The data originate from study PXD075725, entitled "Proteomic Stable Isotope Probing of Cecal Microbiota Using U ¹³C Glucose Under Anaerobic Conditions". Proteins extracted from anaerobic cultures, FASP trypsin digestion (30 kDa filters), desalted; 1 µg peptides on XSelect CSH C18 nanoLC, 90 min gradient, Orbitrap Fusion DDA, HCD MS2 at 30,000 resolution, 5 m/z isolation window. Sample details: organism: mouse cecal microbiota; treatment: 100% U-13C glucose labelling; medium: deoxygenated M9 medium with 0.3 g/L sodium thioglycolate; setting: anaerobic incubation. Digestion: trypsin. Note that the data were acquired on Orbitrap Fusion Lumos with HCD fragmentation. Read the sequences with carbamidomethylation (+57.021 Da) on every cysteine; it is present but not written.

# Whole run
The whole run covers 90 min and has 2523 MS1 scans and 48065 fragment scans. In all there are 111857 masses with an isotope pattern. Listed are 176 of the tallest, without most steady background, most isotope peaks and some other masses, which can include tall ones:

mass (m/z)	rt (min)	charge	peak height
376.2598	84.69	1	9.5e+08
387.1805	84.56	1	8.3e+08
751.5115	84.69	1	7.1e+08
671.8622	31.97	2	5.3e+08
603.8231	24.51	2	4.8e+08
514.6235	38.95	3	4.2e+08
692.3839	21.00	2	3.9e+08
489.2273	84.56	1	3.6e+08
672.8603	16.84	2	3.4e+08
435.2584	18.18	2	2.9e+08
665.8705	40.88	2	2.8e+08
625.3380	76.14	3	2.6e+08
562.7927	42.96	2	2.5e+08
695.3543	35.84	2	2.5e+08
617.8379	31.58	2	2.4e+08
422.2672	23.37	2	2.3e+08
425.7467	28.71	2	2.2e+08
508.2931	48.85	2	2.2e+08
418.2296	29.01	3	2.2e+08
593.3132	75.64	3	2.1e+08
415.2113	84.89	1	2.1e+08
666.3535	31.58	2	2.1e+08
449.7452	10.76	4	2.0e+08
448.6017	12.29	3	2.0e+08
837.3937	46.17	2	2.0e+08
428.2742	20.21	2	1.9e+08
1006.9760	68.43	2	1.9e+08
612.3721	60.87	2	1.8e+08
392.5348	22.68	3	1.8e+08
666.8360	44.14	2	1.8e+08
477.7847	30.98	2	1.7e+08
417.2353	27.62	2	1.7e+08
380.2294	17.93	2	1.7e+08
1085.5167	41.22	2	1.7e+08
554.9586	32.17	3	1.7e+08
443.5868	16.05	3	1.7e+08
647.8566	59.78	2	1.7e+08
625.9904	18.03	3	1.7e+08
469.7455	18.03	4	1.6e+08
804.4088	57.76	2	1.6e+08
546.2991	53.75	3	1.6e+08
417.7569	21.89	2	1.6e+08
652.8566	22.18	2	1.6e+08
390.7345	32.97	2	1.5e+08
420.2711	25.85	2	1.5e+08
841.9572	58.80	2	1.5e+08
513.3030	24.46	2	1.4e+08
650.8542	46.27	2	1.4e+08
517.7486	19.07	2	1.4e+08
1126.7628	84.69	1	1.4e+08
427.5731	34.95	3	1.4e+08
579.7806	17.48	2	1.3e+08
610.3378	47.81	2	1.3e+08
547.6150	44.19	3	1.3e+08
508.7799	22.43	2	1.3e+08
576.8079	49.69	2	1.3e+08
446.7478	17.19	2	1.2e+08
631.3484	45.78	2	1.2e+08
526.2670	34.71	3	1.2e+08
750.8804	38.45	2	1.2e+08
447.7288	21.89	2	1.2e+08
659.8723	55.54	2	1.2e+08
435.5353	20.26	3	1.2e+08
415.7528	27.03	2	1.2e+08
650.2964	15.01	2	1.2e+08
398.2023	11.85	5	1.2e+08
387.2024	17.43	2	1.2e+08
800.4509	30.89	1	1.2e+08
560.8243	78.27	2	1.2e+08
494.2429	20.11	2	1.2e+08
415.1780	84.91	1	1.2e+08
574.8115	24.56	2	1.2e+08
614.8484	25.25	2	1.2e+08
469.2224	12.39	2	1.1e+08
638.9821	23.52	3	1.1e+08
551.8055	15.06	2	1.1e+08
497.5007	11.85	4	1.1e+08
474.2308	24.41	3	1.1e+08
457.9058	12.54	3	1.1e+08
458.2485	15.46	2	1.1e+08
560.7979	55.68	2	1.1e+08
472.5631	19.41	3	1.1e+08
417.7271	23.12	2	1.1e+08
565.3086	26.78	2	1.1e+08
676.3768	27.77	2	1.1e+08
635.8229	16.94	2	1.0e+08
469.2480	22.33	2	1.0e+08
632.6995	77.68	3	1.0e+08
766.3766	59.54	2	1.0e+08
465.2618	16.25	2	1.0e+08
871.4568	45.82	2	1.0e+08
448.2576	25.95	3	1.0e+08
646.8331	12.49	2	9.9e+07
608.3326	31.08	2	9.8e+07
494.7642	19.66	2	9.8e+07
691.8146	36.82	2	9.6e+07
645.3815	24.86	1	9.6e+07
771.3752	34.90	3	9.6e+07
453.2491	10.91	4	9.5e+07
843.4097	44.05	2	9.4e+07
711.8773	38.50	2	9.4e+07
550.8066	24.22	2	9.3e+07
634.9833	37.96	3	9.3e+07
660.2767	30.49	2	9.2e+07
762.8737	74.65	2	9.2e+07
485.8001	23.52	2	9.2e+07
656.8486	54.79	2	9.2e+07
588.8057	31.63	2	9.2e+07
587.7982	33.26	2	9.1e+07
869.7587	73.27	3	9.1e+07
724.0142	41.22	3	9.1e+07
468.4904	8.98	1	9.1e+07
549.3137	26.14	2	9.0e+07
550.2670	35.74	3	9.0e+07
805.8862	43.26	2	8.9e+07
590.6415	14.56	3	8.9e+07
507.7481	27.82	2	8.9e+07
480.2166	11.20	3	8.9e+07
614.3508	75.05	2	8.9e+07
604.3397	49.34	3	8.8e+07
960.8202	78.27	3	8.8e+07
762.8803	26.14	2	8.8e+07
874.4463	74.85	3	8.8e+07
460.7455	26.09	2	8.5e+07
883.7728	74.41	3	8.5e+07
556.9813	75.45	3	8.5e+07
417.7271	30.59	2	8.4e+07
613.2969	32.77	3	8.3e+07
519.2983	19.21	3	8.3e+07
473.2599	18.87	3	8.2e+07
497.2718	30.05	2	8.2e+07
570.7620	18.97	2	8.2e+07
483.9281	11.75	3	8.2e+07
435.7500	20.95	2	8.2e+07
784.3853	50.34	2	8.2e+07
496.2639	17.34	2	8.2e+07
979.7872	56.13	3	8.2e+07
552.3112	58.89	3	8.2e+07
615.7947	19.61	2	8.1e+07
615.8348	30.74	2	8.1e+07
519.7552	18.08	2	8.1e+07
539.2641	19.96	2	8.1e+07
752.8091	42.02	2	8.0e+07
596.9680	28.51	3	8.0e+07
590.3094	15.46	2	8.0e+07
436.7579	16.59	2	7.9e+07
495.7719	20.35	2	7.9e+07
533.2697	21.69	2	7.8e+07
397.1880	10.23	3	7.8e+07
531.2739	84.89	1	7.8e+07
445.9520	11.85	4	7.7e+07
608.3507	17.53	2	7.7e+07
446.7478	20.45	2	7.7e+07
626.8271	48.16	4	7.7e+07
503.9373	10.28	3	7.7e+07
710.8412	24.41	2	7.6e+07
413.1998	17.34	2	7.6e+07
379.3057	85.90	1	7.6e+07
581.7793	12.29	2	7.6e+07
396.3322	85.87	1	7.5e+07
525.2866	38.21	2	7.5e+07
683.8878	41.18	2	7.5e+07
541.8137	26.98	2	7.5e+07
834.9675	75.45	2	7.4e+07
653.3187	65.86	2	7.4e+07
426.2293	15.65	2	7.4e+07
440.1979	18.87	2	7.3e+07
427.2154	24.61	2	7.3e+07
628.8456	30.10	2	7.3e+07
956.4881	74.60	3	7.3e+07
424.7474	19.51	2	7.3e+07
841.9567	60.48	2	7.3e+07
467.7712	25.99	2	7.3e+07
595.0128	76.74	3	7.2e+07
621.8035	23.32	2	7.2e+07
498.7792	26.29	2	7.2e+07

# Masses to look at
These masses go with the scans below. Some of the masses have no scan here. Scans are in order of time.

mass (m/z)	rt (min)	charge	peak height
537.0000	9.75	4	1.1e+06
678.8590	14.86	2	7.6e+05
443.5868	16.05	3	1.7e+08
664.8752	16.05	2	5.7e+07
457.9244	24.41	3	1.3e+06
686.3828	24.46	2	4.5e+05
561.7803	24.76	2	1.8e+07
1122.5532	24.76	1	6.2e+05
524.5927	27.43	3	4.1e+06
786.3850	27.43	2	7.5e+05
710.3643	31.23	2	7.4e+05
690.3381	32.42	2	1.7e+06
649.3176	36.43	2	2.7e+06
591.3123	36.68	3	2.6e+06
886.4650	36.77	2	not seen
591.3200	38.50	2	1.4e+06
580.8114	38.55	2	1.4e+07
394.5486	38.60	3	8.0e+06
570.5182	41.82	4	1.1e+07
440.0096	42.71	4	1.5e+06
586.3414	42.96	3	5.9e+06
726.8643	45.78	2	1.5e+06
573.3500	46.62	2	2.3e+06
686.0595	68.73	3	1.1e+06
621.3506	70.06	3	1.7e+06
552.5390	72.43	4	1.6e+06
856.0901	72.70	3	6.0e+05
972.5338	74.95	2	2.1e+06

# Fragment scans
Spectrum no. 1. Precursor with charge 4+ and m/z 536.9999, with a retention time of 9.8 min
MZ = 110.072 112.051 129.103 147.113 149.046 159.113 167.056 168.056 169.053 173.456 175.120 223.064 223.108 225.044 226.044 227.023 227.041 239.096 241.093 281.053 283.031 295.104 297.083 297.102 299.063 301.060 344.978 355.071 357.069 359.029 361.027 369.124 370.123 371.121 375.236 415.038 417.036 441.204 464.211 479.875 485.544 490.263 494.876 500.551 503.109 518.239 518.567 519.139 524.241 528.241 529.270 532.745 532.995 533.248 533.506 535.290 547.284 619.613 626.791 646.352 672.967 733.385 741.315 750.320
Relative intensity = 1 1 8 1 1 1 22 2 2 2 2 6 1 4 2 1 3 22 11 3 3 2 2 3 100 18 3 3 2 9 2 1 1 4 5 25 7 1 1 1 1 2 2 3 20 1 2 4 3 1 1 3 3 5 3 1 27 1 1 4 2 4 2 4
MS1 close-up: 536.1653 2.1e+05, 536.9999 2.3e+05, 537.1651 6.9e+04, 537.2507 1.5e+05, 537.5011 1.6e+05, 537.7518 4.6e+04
Peak identities: y5 = 547.284 | y3 = 375.236 | precursor-NH3 4+ 13C2 = 533.248 | y6 = 646.352 | y7 = 733.385 | b12 2+ = 750.320 | precursor-NH3 4+ = 532.745 | precursor-NH3 4+ 13C = 532.995 | b12 3+ = 500.551 | y4 = 490.263 | y17 3+ = 672.967 | b12-H2O 2+ = 741.315 | y1 = 175.120 | y5-H2O = 529.270 | y16 4+ = 464.211 | imm. H = 110.072 | b7 2+ = 441.204 | b10 2+ = 626.791
What it could be: {"KYHAHDEKNECSVGDTVR": 0.99}

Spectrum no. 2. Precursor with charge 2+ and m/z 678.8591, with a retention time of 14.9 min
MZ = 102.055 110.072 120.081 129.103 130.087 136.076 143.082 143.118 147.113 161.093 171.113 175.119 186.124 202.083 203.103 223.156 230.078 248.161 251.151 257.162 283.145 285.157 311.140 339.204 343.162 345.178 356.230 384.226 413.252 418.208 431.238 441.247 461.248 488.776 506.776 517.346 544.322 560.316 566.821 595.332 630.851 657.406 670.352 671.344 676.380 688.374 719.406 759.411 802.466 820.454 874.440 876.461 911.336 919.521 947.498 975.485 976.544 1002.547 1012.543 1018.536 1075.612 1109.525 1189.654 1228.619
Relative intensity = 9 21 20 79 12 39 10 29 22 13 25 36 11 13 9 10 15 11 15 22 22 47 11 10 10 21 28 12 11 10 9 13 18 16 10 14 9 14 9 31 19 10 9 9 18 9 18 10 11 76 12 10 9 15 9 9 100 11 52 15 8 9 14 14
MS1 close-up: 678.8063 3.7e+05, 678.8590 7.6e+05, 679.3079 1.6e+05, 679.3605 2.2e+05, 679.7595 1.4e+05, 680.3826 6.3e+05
Peak identities: y8 = 1012.543 | y1 = 175.119 | b3 = 345.178 | y10 = 1228.619 | y8 2+ = 506.776 | y5 = 657.406 | y3 = 431.238 | precursor-NH3 2+ = 670.352 | y4 = 544.322 | imm. E = 102.055
What it could be: {"KSEPEEIIQQR": 0.90}

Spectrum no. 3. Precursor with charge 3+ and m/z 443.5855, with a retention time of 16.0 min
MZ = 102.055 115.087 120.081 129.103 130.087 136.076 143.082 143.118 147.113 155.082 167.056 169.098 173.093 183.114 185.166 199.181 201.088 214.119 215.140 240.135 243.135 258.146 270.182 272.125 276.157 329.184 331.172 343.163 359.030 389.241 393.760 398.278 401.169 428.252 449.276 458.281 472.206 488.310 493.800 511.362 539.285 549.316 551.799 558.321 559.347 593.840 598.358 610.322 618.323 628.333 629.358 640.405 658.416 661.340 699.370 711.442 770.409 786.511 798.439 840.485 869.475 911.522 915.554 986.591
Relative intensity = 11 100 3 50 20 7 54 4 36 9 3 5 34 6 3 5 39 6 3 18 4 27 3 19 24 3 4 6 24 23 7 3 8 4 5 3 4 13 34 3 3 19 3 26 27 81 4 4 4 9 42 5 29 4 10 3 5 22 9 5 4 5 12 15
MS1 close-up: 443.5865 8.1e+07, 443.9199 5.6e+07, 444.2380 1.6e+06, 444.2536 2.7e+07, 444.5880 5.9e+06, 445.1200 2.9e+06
Peak identities: none made
What it could be: no reliable match

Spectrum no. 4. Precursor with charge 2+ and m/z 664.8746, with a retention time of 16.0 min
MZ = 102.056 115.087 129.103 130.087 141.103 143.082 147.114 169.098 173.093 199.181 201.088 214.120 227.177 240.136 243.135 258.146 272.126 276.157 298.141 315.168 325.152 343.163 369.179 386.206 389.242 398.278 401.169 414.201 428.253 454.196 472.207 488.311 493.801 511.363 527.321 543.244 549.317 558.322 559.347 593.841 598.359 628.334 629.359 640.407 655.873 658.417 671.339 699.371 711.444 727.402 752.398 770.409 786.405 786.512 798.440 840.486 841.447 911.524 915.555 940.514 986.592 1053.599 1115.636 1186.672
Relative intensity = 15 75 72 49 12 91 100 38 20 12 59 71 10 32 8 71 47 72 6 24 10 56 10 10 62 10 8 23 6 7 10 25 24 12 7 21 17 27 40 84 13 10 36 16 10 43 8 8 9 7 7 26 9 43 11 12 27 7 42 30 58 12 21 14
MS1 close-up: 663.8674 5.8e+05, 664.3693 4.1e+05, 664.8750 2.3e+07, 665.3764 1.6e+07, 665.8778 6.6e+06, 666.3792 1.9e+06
Peak identities: none made
What it could be: unknown

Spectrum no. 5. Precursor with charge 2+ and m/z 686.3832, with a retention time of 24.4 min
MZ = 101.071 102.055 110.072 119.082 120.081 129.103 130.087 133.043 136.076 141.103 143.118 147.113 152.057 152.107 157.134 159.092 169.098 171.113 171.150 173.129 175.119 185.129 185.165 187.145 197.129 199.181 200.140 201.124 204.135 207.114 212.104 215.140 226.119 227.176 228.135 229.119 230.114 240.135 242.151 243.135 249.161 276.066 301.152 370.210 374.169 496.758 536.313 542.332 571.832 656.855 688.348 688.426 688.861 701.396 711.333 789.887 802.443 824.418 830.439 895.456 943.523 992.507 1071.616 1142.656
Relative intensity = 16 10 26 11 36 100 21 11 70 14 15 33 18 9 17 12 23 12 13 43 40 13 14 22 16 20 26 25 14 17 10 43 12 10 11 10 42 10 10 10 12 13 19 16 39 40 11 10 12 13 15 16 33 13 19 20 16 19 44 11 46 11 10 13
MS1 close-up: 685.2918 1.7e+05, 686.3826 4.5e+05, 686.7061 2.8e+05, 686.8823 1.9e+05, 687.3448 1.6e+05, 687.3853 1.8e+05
Peak identities: y9 = 943.523 | y8 = 830.439 | b2 = 230.114 | y1 = 175.119 | b3 = 301.152 | imm. Q = 101.071 | y11 = 1142.656 | y7 = 701.396 | y11 2+ = 571.832 | y10 2+ = 536.313 | imm. E = 102.055 | y10 = 1071.616 | b5 = 542.332 | b2-H2O = 212.104
What it could be: {"TQAKLEEAAAALR": 0.99}

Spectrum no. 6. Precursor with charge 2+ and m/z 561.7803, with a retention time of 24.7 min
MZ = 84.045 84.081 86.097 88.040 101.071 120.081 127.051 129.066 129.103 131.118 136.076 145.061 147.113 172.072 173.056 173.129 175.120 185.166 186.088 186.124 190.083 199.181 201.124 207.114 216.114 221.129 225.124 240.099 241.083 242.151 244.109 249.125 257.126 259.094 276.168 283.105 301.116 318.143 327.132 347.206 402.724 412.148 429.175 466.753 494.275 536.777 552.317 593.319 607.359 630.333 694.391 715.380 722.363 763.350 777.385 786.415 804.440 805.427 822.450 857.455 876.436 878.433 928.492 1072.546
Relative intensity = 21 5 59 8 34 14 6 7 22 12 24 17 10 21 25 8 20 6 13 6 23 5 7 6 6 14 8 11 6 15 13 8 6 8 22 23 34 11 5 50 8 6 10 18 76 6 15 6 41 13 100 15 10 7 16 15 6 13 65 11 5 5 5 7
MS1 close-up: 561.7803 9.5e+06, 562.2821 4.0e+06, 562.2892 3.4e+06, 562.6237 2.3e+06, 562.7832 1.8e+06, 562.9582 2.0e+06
Peak identities: y6 = 694.391 | y4 = 494.275 | y7 = 822.450 | imm. L/I = 86.097 | y3 = 347.206 | y5 = 607.359 | b3 = 301.116 | imm. Q = 101.071 | b2 = 173.056 | b3-H2O = 283.105 | y2 = 276.168 | imm. Q-NH3 = 84.045 | y1 = 175.120 | y8-H2O 2+ = 466.753 | a2 = 145.061 | imm. F = 120.081 | internal GQ = 186.088 | y7-NH3 = 805.427 | b4 = 429.175 | internal SL-CO = 173.129 | a1 = 88.040 | y7-H2O 2+ = 402.724 | internal SL = 201.124 | internal QQ = 257.126 | b4-NH3 = 412.148 | y7-H2O = 804.440
What it could be: {"DGQQSLFATR": 0.99}

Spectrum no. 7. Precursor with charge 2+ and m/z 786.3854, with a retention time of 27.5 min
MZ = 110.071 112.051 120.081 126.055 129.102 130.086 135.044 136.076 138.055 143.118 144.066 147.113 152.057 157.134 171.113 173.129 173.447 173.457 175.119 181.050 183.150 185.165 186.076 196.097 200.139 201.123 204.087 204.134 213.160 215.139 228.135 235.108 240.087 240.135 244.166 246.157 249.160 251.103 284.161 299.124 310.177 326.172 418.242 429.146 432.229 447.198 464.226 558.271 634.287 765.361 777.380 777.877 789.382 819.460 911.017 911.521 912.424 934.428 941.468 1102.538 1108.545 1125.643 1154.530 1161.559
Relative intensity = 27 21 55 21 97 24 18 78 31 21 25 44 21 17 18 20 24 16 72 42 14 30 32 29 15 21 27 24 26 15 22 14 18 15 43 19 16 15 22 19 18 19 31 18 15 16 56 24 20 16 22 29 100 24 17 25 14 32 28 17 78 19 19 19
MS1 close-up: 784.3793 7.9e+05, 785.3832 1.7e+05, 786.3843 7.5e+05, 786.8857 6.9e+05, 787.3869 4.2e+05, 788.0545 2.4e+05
Peak identities: imm. Y = 136.076 | y10 = 1108.545 | y1 = 175.119 | b4 = 464.226 | imm. F = 120.081 | y4 = 418.242 | precursor-NH3 2+ = 777.877 | precursor-H2O 2+ = 777.380 | b10 = 1154.530 | y7 = 765.361 | b4-NH3 = 447.198 | b2 = 251.103 | y8 = 912.424
What it could be: {"YSGRPVFSMEAATR": 0.90}

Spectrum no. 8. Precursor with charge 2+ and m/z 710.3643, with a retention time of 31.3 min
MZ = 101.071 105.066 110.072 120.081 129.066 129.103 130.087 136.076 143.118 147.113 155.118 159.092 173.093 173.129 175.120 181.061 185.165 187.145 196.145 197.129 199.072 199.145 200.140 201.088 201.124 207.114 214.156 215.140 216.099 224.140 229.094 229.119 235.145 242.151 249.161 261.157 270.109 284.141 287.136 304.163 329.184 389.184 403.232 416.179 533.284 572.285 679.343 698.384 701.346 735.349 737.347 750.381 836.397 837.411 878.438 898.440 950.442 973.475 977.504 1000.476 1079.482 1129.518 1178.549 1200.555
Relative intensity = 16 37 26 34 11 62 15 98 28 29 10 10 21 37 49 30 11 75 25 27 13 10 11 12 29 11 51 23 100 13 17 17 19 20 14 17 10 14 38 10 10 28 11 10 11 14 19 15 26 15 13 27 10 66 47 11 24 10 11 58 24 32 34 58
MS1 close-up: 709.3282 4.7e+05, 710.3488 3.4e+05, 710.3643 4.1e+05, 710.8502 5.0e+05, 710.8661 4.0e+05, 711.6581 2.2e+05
Peak identities: a2 = 187.145 | y1-H2O = 129.103 | y9 = 878.438 | y1 = 147.113 | b2-H2O = 197.129 | b2 = 215.140 | y3 = 261.157 | y1-NH3 = 130.087 | y10 = 977.504 | imm. W = 159.092 | b3 = 329.184 | b9 = 973.475
What it could be: {"TINNVGTSWSVGGK": 0.99}
Another precursor seems to contribute: QIVENTYAYYR, charge 2, m/z 710.35; its peaks: y1 = 175.120 | b2 = 242.151 | y4 = 572.285 | y5 = 735.349 | y6 = 836.397 | y7 = 950.442 | y8 = 1079.482 | y9 = 1178.549

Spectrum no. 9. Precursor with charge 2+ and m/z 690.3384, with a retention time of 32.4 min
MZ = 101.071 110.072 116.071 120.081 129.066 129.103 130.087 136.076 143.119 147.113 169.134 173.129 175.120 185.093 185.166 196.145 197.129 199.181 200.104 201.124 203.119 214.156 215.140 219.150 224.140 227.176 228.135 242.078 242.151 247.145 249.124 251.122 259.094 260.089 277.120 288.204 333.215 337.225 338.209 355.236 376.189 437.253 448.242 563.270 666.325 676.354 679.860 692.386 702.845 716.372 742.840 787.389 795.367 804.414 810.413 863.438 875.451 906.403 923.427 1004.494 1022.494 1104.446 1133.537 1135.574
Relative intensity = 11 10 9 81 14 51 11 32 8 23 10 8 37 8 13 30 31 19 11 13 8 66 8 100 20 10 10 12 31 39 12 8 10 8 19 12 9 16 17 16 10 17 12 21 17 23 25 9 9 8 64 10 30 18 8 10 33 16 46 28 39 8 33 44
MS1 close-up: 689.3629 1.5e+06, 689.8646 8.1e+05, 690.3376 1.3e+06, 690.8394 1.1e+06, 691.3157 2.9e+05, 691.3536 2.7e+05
Peak identities: a2 = 219.150 | imm. F = 120.081 | y1-H2O = 129.103 | b2 = 247.145 | y8 = 875.451 | y10 = 1133.537 | y9 = 1004.494 | y6 = 676.354 | y1 = 147.113 | y5 = 563.270 | y7 = 804.414 | y4 = 448.242 | y1-NH3 = 130.087 | imm. Q = 101.071 | y7-NH3 = 787.389 | b3 = 376.189 | y3 = 333.215
What it could be: {"VFEEAQIDDSVK": 0.99}
Another precursor seems to contribute: QILVQENDYVR, charge 2, m/z 688.86; its peaks: y1 = 175.120 | b2 = 242.151 | b3 = 355.236 | y3 = 437.253 | y5 = 666.325 | y6 = 795.367 | y7 = 923.427 | y8 = 1022.494 | y9 = 1135.574

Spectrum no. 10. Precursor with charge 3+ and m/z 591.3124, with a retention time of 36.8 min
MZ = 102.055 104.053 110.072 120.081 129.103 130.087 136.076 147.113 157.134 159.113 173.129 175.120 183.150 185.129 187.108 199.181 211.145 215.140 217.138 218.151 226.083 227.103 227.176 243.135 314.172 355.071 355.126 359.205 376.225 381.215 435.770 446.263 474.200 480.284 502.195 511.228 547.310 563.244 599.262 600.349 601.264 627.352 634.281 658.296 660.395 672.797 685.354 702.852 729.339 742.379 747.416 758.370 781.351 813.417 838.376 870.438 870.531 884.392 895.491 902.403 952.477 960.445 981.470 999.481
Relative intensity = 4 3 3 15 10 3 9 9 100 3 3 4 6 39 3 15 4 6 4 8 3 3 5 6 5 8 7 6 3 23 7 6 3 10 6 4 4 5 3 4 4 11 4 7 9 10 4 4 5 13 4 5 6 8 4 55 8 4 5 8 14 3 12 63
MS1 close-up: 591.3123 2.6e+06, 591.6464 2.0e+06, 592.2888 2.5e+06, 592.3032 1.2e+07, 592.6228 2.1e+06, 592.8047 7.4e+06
Peak identities: imm. F = 120.081 | y1-H2O = 129.103 | y6 = 660.395 | y1 = 147.113 | b7 = 902.403 | y8 = 870.531 | b14 2+ = 813.417 | b3-H2O = 355.126 | y8 2+ = 435.770 | b5-H2O = 658.296 | y4 = 446.263 | a1 = 102.055 | y5 = 547.310 | b7-H2O = 884.392 | b4-H2O = 511.228 | y1-NH3 = 130.087 | b2-H2O = 226.083
What it could be: {"ENERFPEPIITPTTK": 0.90}
Another precursor seems to contribute: ALEGADFVYAK, charge 2, m/z 592.30; its peaks: b2 = 185.129 | y2 = 218.151 | b3 = 314.172 | y3 = 381.215 | y4 = 480.284 | y5 = 627.352 | y6 = 742.379 | y8 = 870.438 | y9 = 999.481

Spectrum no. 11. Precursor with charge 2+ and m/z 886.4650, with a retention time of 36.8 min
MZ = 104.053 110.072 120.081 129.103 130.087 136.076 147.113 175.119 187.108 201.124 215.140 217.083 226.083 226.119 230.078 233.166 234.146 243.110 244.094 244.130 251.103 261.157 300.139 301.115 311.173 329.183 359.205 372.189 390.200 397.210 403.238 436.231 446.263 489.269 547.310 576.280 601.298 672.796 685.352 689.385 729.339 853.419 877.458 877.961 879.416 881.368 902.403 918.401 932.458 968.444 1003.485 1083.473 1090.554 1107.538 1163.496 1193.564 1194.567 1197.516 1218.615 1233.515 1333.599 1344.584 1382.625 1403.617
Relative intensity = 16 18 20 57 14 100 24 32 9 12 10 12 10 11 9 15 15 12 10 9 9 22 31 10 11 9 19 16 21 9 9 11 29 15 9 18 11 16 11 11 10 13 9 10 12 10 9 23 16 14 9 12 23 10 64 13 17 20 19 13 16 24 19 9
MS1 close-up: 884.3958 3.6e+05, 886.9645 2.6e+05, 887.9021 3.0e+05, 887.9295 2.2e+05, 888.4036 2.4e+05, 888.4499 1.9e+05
Same neutral mass as scan 10, in a different charge state and at about the same time. The peaks in common include scan 10's b7, y1, y4 and y5.
Peak identities: y1-H2O = 129.103 | y4 = 446.263 | y1 = 147.113 | imm. F = 120.081 | y1-NH3 = 130.087 | precursor-NH3 2+ = 877.961 | b2-H2O = 226.083 | b2 = 244.094 | y5 = 547.310 | b7 = 902.403 | precursor-H2O 2+ = 877.458
What it could be: {"ENERFPEPIITPTTK": 0.90}

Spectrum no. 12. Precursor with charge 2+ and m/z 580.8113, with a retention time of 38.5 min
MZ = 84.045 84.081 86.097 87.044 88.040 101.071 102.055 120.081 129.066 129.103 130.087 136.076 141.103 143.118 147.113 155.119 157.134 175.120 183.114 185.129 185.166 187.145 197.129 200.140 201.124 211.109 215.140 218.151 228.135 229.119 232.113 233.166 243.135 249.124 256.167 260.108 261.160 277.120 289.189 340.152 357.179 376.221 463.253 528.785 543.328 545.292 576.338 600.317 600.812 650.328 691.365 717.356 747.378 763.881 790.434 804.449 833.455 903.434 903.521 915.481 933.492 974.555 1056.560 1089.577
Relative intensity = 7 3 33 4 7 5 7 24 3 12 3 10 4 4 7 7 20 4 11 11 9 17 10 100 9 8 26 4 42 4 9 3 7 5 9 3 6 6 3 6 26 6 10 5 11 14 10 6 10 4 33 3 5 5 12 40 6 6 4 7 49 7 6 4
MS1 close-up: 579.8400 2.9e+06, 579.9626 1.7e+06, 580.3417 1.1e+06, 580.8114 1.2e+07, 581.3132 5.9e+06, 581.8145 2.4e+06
Peak identities: a2 = 200.140 | y9 = 933.492 | b2 = 228.135 | y8 = 804.449 | imm. L/I = 86.097 | y7 = 691.365 | internal LE-CO = 215.140 | b3 = 357.179 | y1-H2O = 129.103 | y5 = 463.253 | y6 = 576.338 | y2-NH3 = 201.124 | b2-NH3 = 211.109 | internal LE = 243.135 | y1 = 147.113 | imm. D = 88.040 | imm. E = 102.055 | y9-H2O = 915.481 | imm. E-H2O = 84.045 | y4 = 376.221 | b3-NH3 = 340.152 | y2 = 218.151 | internal ID = 229.119 | y1-NH3 = 130.087 | imm. K-NH3 = 84.081 | y3 = 289.189
What it could be: {"NLEIDLSSAAK": 0.99}

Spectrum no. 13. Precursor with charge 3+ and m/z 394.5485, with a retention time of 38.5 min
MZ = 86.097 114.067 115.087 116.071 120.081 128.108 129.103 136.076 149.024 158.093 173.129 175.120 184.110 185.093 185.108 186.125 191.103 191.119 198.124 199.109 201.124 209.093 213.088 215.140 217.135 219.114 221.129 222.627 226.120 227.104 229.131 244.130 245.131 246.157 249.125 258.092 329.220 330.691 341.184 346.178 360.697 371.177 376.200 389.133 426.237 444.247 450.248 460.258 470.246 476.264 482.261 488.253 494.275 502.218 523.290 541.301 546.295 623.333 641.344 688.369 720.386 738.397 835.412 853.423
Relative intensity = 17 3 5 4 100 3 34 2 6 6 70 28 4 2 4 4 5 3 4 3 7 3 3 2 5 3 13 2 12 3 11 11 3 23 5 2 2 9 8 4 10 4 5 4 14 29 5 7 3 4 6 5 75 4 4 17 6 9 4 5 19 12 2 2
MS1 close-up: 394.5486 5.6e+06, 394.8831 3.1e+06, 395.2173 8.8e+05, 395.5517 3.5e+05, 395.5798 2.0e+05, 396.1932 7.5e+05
Peak identities: imm. F = 120.081 | y4 = 494.275 | a2 = 173.129 | b4 = 444.247 | y1 = 175.120 | y2 = 246.157 | y6-H2O = 720.386 | imm. L/I = 86.097 | b5 = 541.301 | b4-H2O = 426.237 | internal FT-CO = 221.129 | y6 = 738.397 | internal KD = 244.130 | y2-NH3 = 229.131 | y6-H2O 2+ = 360.697 | y5-H2O = 623.333 | internal KDP = 341.184 | b2 = 201.124 | y8-H2O 2+ = 482.261 | y1-NH3 = 158.093 | internal PF-CO = 217.135 | internal FT = 249.125 | b6 = 688.369 | internal KDPF = 488.253 | y3-NH3 = 376.200 | b5-H2O = 523.290 | y5 = 641.344 | internal PFT = 346.178 | y4-H2O = 476.264 | internal DP = 213.088 | internal PF = 245.131 | internal FA-CO = 191.119 | internal FA = 219.114 | y7 = 853.423 | b3 = 329.220 | b4 2+ = 222.627 | internal DP-CO = 185.093 | y7-H2O = 835.412
What it could be: {"SIKDPFTFAR": 0.99}

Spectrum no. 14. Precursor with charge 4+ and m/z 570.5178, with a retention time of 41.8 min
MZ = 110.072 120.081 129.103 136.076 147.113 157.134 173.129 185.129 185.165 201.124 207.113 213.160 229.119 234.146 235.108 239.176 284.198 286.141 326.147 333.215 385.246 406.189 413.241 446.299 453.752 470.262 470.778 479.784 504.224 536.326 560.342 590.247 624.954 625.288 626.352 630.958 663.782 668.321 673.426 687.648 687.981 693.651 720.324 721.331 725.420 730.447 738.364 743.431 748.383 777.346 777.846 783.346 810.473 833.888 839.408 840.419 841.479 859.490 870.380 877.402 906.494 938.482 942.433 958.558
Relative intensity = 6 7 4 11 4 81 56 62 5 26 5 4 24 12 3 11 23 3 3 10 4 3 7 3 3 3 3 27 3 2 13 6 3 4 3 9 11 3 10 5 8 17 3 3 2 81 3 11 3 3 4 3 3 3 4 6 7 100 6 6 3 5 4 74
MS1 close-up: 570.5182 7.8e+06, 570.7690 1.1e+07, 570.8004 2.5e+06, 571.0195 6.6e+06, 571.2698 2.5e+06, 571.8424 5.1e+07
Peak identities: none made
What it could be: not identified

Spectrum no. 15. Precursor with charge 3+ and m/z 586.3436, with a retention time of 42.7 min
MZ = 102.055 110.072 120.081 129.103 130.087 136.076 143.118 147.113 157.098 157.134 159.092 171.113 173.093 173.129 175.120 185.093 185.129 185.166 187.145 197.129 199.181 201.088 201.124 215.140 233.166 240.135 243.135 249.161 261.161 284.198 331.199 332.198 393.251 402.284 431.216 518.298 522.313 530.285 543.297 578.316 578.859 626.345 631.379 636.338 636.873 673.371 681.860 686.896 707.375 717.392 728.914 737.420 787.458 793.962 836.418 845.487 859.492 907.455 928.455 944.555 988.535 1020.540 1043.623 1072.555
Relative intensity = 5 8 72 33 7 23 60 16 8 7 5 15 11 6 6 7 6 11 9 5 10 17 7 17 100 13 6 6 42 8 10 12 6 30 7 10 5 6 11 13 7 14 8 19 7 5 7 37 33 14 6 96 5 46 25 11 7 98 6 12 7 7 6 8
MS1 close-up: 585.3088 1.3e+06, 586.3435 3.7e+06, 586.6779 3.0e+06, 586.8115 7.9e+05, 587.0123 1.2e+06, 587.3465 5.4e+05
Peak identities: y13 2+ = 737.420 | a2 = 143.118 | y14 2+ = 793.962 | y12 2+ = 686.896 | y1-H2O = 129.103 | y3 = 402.284 | y1 = 147.113 | b2 = 171.113 | y6 = 717.392 | y8 = 944.555 | y7 = 845.487 | b3 = 284.198 | y10 2+ = 578.859 | y1-NH3 = 130.087 | internal ITTD = 431.216 | y9 = 1043.623 | y9 2+ = 522.313 | imm. E = 102.055
What it could be: {"GLITTDIVVKAEDVRK": 0.99}

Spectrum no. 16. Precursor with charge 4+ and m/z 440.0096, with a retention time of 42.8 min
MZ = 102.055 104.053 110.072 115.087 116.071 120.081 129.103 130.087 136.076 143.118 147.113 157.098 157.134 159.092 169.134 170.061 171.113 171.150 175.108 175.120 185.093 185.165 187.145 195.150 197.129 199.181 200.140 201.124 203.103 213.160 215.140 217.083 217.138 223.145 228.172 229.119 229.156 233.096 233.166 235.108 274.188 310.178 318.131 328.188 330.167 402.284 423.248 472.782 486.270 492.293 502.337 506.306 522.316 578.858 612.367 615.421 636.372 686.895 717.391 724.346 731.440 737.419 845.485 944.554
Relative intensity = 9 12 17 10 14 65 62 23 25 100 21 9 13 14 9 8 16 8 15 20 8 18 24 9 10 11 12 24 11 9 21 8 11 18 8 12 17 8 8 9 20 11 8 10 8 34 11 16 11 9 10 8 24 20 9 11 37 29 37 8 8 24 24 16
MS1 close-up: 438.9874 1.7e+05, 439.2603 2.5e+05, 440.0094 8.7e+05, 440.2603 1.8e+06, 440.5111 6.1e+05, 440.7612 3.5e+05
Same neutral mass as scan 15, at another charge and at about the same time. Recurring here: that scan's y3, y6, y7, y8, y9 2+, y10 2+, y12 2+ and y13 2+.
Peak identities: a2 = 143.118 | y1-H2O = 129.103 | y6 = 717.391 | y11 2+ = 636.372 | y3 = 402.284 | y12 2+ = 686.895 | y9 2+ = 522.316 | y13 2+ = 737.419 | y7 = 845.485 | y1-NH3 = 130.087 | y1 = 147.113 | y10 2+ = 578.858 | b2 = 171.113 | y8 = 944.554 | y8 2+ = 472.782 | y7 2+ = 423.248 | internal DIV = 328.188 | imm. E = 102.055 | internal TDI = 330.167 | internal TTD = 318.131
What it could be: {"GLITTDIVVKAEDVRK": 0.99}

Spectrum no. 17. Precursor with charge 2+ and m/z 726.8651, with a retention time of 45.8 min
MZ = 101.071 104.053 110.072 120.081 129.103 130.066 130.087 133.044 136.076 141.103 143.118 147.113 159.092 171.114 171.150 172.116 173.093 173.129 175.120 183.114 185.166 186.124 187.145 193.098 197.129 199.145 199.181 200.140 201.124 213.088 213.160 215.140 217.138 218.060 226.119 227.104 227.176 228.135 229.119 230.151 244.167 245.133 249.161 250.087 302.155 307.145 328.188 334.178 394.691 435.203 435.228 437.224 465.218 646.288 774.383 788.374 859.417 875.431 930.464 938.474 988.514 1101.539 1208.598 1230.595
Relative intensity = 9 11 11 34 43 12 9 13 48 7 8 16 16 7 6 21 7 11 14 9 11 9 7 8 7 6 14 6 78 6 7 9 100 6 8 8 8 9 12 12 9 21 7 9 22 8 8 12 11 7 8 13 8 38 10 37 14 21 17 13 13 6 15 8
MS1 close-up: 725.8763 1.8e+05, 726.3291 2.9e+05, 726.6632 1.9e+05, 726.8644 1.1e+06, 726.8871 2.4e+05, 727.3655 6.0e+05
Peak identities: a2 = 217.138 | imm. Y = 136.076 | y6 = 646.288 | b3 = 302.155 | b2 = 245.133 | y8 = 875.431 | y11 = 1208.598 | imm. C(cam) = 133.044 | y9 = 988.514 | a4 = 437.224 | internal IGY = 334.178 | imm. M = 104.053 | y7 = 774.383 | y2 = 250.087 | b4 = 465.218 | internal GYIT = 435.228
What it could be: {"MIGYITKPELGCA": 0.99}

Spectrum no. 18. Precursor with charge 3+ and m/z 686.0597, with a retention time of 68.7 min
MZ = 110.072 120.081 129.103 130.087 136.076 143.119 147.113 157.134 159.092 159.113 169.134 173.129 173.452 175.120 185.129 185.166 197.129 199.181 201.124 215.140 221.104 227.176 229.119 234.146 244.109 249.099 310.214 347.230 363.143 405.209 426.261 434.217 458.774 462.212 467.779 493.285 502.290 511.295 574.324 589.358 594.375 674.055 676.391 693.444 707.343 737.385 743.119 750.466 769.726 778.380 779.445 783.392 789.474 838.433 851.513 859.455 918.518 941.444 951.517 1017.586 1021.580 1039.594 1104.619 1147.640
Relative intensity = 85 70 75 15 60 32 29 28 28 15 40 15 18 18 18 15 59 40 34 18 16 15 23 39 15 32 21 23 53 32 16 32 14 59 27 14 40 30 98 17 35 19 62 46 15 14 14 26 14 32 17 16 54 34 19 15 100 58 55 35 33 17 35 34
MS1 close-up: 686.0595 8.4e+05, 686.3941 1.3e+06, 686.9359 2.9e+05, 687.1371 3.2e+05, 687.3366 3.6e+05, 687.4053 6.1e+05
Peak identities: y8 = 918.518 | y1-H2O = 129.103 | y6 = 676.391 | y7 = 789.474 | b7 = 693.444 | y2 = 234.146 | b6 = 594.375 | y9 = 1017.586 | y10 = 1104.619 | b11-H2O = 1021.580 | b11-H2O 2+ = 511.295 | y1 = 147.113 | b10-H2O 2+ = 467.779 | b8 = 750.466 | y3 = 347.230 | internal PVL = 310.214 | b9 = 851.513 | y5 = 589.358 | y15-H2O 2+ = 779.445 | b11 = 1039.594 | b9 2+ = 426.261 | y1-NH3 = 130.087
What it could be: {"AGRPVLVGTTSVEISELLSK": 0.99}

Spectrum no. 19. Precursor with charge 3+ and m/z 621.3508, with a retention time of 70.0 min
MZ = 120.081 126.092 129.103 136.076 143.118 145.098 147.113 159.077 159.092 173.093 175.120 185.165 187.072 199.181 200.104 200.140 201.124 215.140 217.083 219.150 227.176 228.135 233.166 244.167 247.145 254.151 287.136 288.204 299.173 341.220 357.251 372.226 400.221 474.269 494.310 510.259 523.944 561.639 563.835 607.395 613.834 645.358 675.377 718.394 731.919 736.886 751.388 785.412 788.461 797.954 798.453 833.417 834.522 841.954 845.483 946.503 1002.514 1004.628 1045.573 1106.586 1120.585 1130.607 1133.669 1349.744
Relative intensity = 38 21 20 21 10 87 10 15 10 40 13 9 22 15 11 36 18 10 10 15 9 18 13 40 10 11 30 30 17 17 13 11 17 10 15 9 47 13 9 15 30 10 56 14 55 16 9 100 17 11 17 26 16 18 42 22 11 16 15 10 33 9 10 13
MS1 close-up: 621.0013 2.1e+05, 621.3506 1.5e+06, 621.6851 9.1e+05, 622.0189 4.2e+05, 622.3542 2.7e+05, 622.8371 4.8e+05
Peak identities: a2 = 145.098 | y12 2+ = 675.377 | y13 2+ = 731.919 | y15 2+ = 845.483 | y2 = 244.167 | b2 = 173.093 | b3 = 287.136 | y1-H2O = 129.103 | internal ANL = 299.173 | b4 = 400.221 | y14 2+ = 788.461 | internal NLL = 341.220 | y7 = 834.522 | y9 = 1004.628 | y5 = 607.395 | y4 = 494.310 | y3 = 357.251 | y12 = 1349.744 | a4 = 372.226 | y10 = 1133.669 | y1 = 147.113
What it could be: {"TANLLSEEGLNIIHLPK": 0.75}

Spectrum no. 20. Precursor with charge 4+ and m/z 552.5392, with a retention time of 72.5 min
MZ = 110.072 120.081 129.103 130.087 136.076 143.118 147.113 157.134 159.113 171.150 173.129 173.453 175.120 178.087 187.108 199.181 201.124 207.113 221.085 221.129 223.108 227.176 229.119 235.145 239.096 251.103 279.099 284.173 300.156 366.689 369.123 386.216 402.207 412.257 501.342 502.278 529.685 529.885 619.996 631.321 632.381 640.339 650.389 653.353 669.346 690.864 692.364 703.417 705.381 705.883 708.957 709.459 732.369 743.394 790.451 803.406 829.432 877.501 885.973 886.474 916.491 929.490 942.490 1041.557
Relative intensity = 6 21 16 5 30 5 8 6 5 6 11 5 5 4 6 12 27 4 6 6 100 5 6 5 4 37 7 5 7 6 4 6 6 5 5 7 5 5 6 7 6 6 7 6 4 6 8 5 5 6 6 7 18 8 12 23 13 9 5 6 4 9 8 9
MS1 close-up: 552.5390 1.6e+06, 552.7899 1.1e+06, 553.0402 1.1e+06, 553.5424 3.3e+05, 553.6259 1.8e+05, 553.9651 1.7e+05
Peak identities: none made
What it could be: unidentified

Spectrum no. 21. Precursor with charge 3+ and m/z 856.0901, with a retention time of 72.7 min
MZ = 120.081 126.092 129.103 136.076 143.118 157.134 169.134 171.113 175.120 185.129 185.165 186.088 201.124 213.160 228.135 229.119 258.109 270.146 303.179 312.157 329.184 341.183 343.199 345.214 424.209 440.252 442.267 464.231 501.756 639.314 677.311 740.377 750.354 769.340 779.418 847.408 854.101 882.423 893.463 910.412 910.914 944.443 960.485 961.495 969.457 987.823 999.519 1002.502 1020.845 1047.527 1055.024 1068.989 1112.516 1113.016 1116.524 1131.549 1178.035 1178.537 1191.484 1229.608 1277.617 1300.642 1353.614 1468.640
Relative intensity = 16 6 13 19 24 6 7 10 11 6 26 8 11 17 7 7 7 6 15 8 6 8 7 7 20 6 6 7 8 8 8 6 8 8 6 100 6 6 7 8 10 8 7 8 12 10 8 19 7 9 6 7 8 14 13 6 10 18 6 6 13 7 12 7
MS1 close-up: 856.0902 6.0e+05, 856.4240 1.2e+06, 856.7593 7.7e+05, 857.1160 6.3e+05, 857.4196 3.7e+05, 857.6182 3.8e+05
Peak identities: y7 = 847.408 | y7 2+ = 424.209 | imm. Y = 136.076 | imm. F = 120.081 | y2 = 303.179 | b11 = 1277.617 | a2 = 201.124 | y1 = 175.120 | y9 = 1047.527 | b11 2+ = 639.314 | y6 = 750.354 | y8 = 960.485 | b2 = 229.119
What it could be: {"EVDFEGRPYLAIESLPGQFDQR": 0.90}

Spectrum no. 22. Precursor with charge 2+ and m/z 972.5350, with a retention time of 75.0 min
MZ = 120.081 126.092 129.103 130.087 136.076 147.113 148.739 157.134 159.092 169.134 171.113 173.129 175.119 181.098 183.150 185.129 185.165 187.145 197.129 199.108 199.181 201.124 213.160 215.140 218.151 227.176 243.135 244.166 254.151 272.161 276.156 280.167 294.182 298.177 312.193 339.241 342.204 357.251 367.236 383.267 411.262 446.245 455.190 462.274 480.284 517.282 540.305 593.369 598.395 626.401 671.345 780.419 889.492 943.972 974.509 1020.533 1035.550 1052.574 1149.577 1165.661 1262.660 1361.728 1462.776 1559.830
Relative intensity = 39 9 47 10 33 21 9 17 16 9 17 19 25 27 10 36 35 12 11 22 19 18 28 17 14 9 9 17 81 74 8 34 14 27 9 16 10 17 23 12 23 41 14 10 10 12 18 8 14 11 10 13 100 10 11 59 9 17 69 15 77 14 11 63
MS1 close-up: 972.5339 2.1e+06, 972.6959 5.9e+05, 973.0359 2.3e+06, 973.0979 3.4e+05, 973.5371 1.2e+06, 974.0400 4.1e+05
Peak identities: y7 = 889.492 | b3-H2O = 254.151 | y10 = 1262.660 | b3 = 272.161 | y9 = 1149.577 | y13 = 1559.830 | y8 = 1020.533 | b2 = 185.129 | internal VI-CO = 185.165 | internal SLP-H2O = 280.167 | imm. Y = 136.076 | internal VI = 213.160 | internal SLP = 298.177 | internal PT-H2O = 181.098 | y1 = 175.119 | internal LPTV = 411.262 | b4-H2O = 367.236 | internal PT = 199.108 | internal SL-CO = 173.129 | internal SL = 201.124 | internal PTVIE = 540.305 | a2 = 157.134 | a3 = 244.166 | internal PT-CO = 171.113 | internal IE-CO = 215.140 | y11 = 1361.728 | internal LPT-H2O = 294.182 | y13 2+ = 780.419 | y12 = 1462.776 | internal PTVIEM = 671.345 | internal VIE = 342.204 | internal IE = 243.135 | internal LPT = 312.193
What it could be: {"LASLPTVIEMPYNQIVR": 0.99}

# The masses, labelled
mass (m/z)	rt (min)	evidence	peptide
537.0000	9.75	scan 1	KYHAHDEKNECSVGDTVR
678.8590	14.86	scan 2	KSEPEEIIQQR
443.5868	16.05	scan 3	unknown
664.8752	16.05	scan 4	unknown
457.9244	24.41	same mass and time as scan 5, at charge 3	TQAKLEEAAAALR
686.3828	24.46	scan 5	TQAKLEEAAAALR
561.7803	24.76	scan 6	DGQQSLFATR
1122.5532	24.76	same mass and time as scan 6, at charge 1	DGQQSLFATR
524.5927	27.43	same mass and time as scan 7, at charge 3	YSGRPVFSMEAATR
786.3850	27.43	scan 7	YSGRPVFSMEAATR
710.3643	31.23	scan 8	TINNVGTSWSVGGK
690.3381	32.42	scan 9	VFEEAQIDDSVK
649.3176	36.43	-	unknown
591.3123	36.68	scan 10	ENERFPEPIITPTTK
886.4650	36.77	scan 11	ENERFPEPIITPTTK
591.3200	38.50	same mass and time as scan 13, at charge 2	SIKDPFTFAR
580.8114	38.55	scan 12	NLEIDLSSAAK
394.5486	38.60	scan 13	SIKDPFTFAR
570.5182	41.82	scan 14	unknown
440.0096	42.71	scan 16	GLITTDIVVKAEDVRK
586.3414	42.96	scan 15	GLITTDIVVKAEDVRK
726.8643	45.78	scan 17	MIGYITKPELGCA
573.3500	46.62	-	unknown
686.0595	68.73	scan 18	AGRPVLVGTTSVEISELLSK
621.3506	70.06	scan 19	TANLLSEEGLNIIHLPK (uncertain)
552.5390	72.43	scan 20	unknown
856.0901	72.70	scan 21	EVDFEGRPYLAIESLPGQFDQR
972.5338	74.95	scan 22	LASLPTVIEMPYNQIVR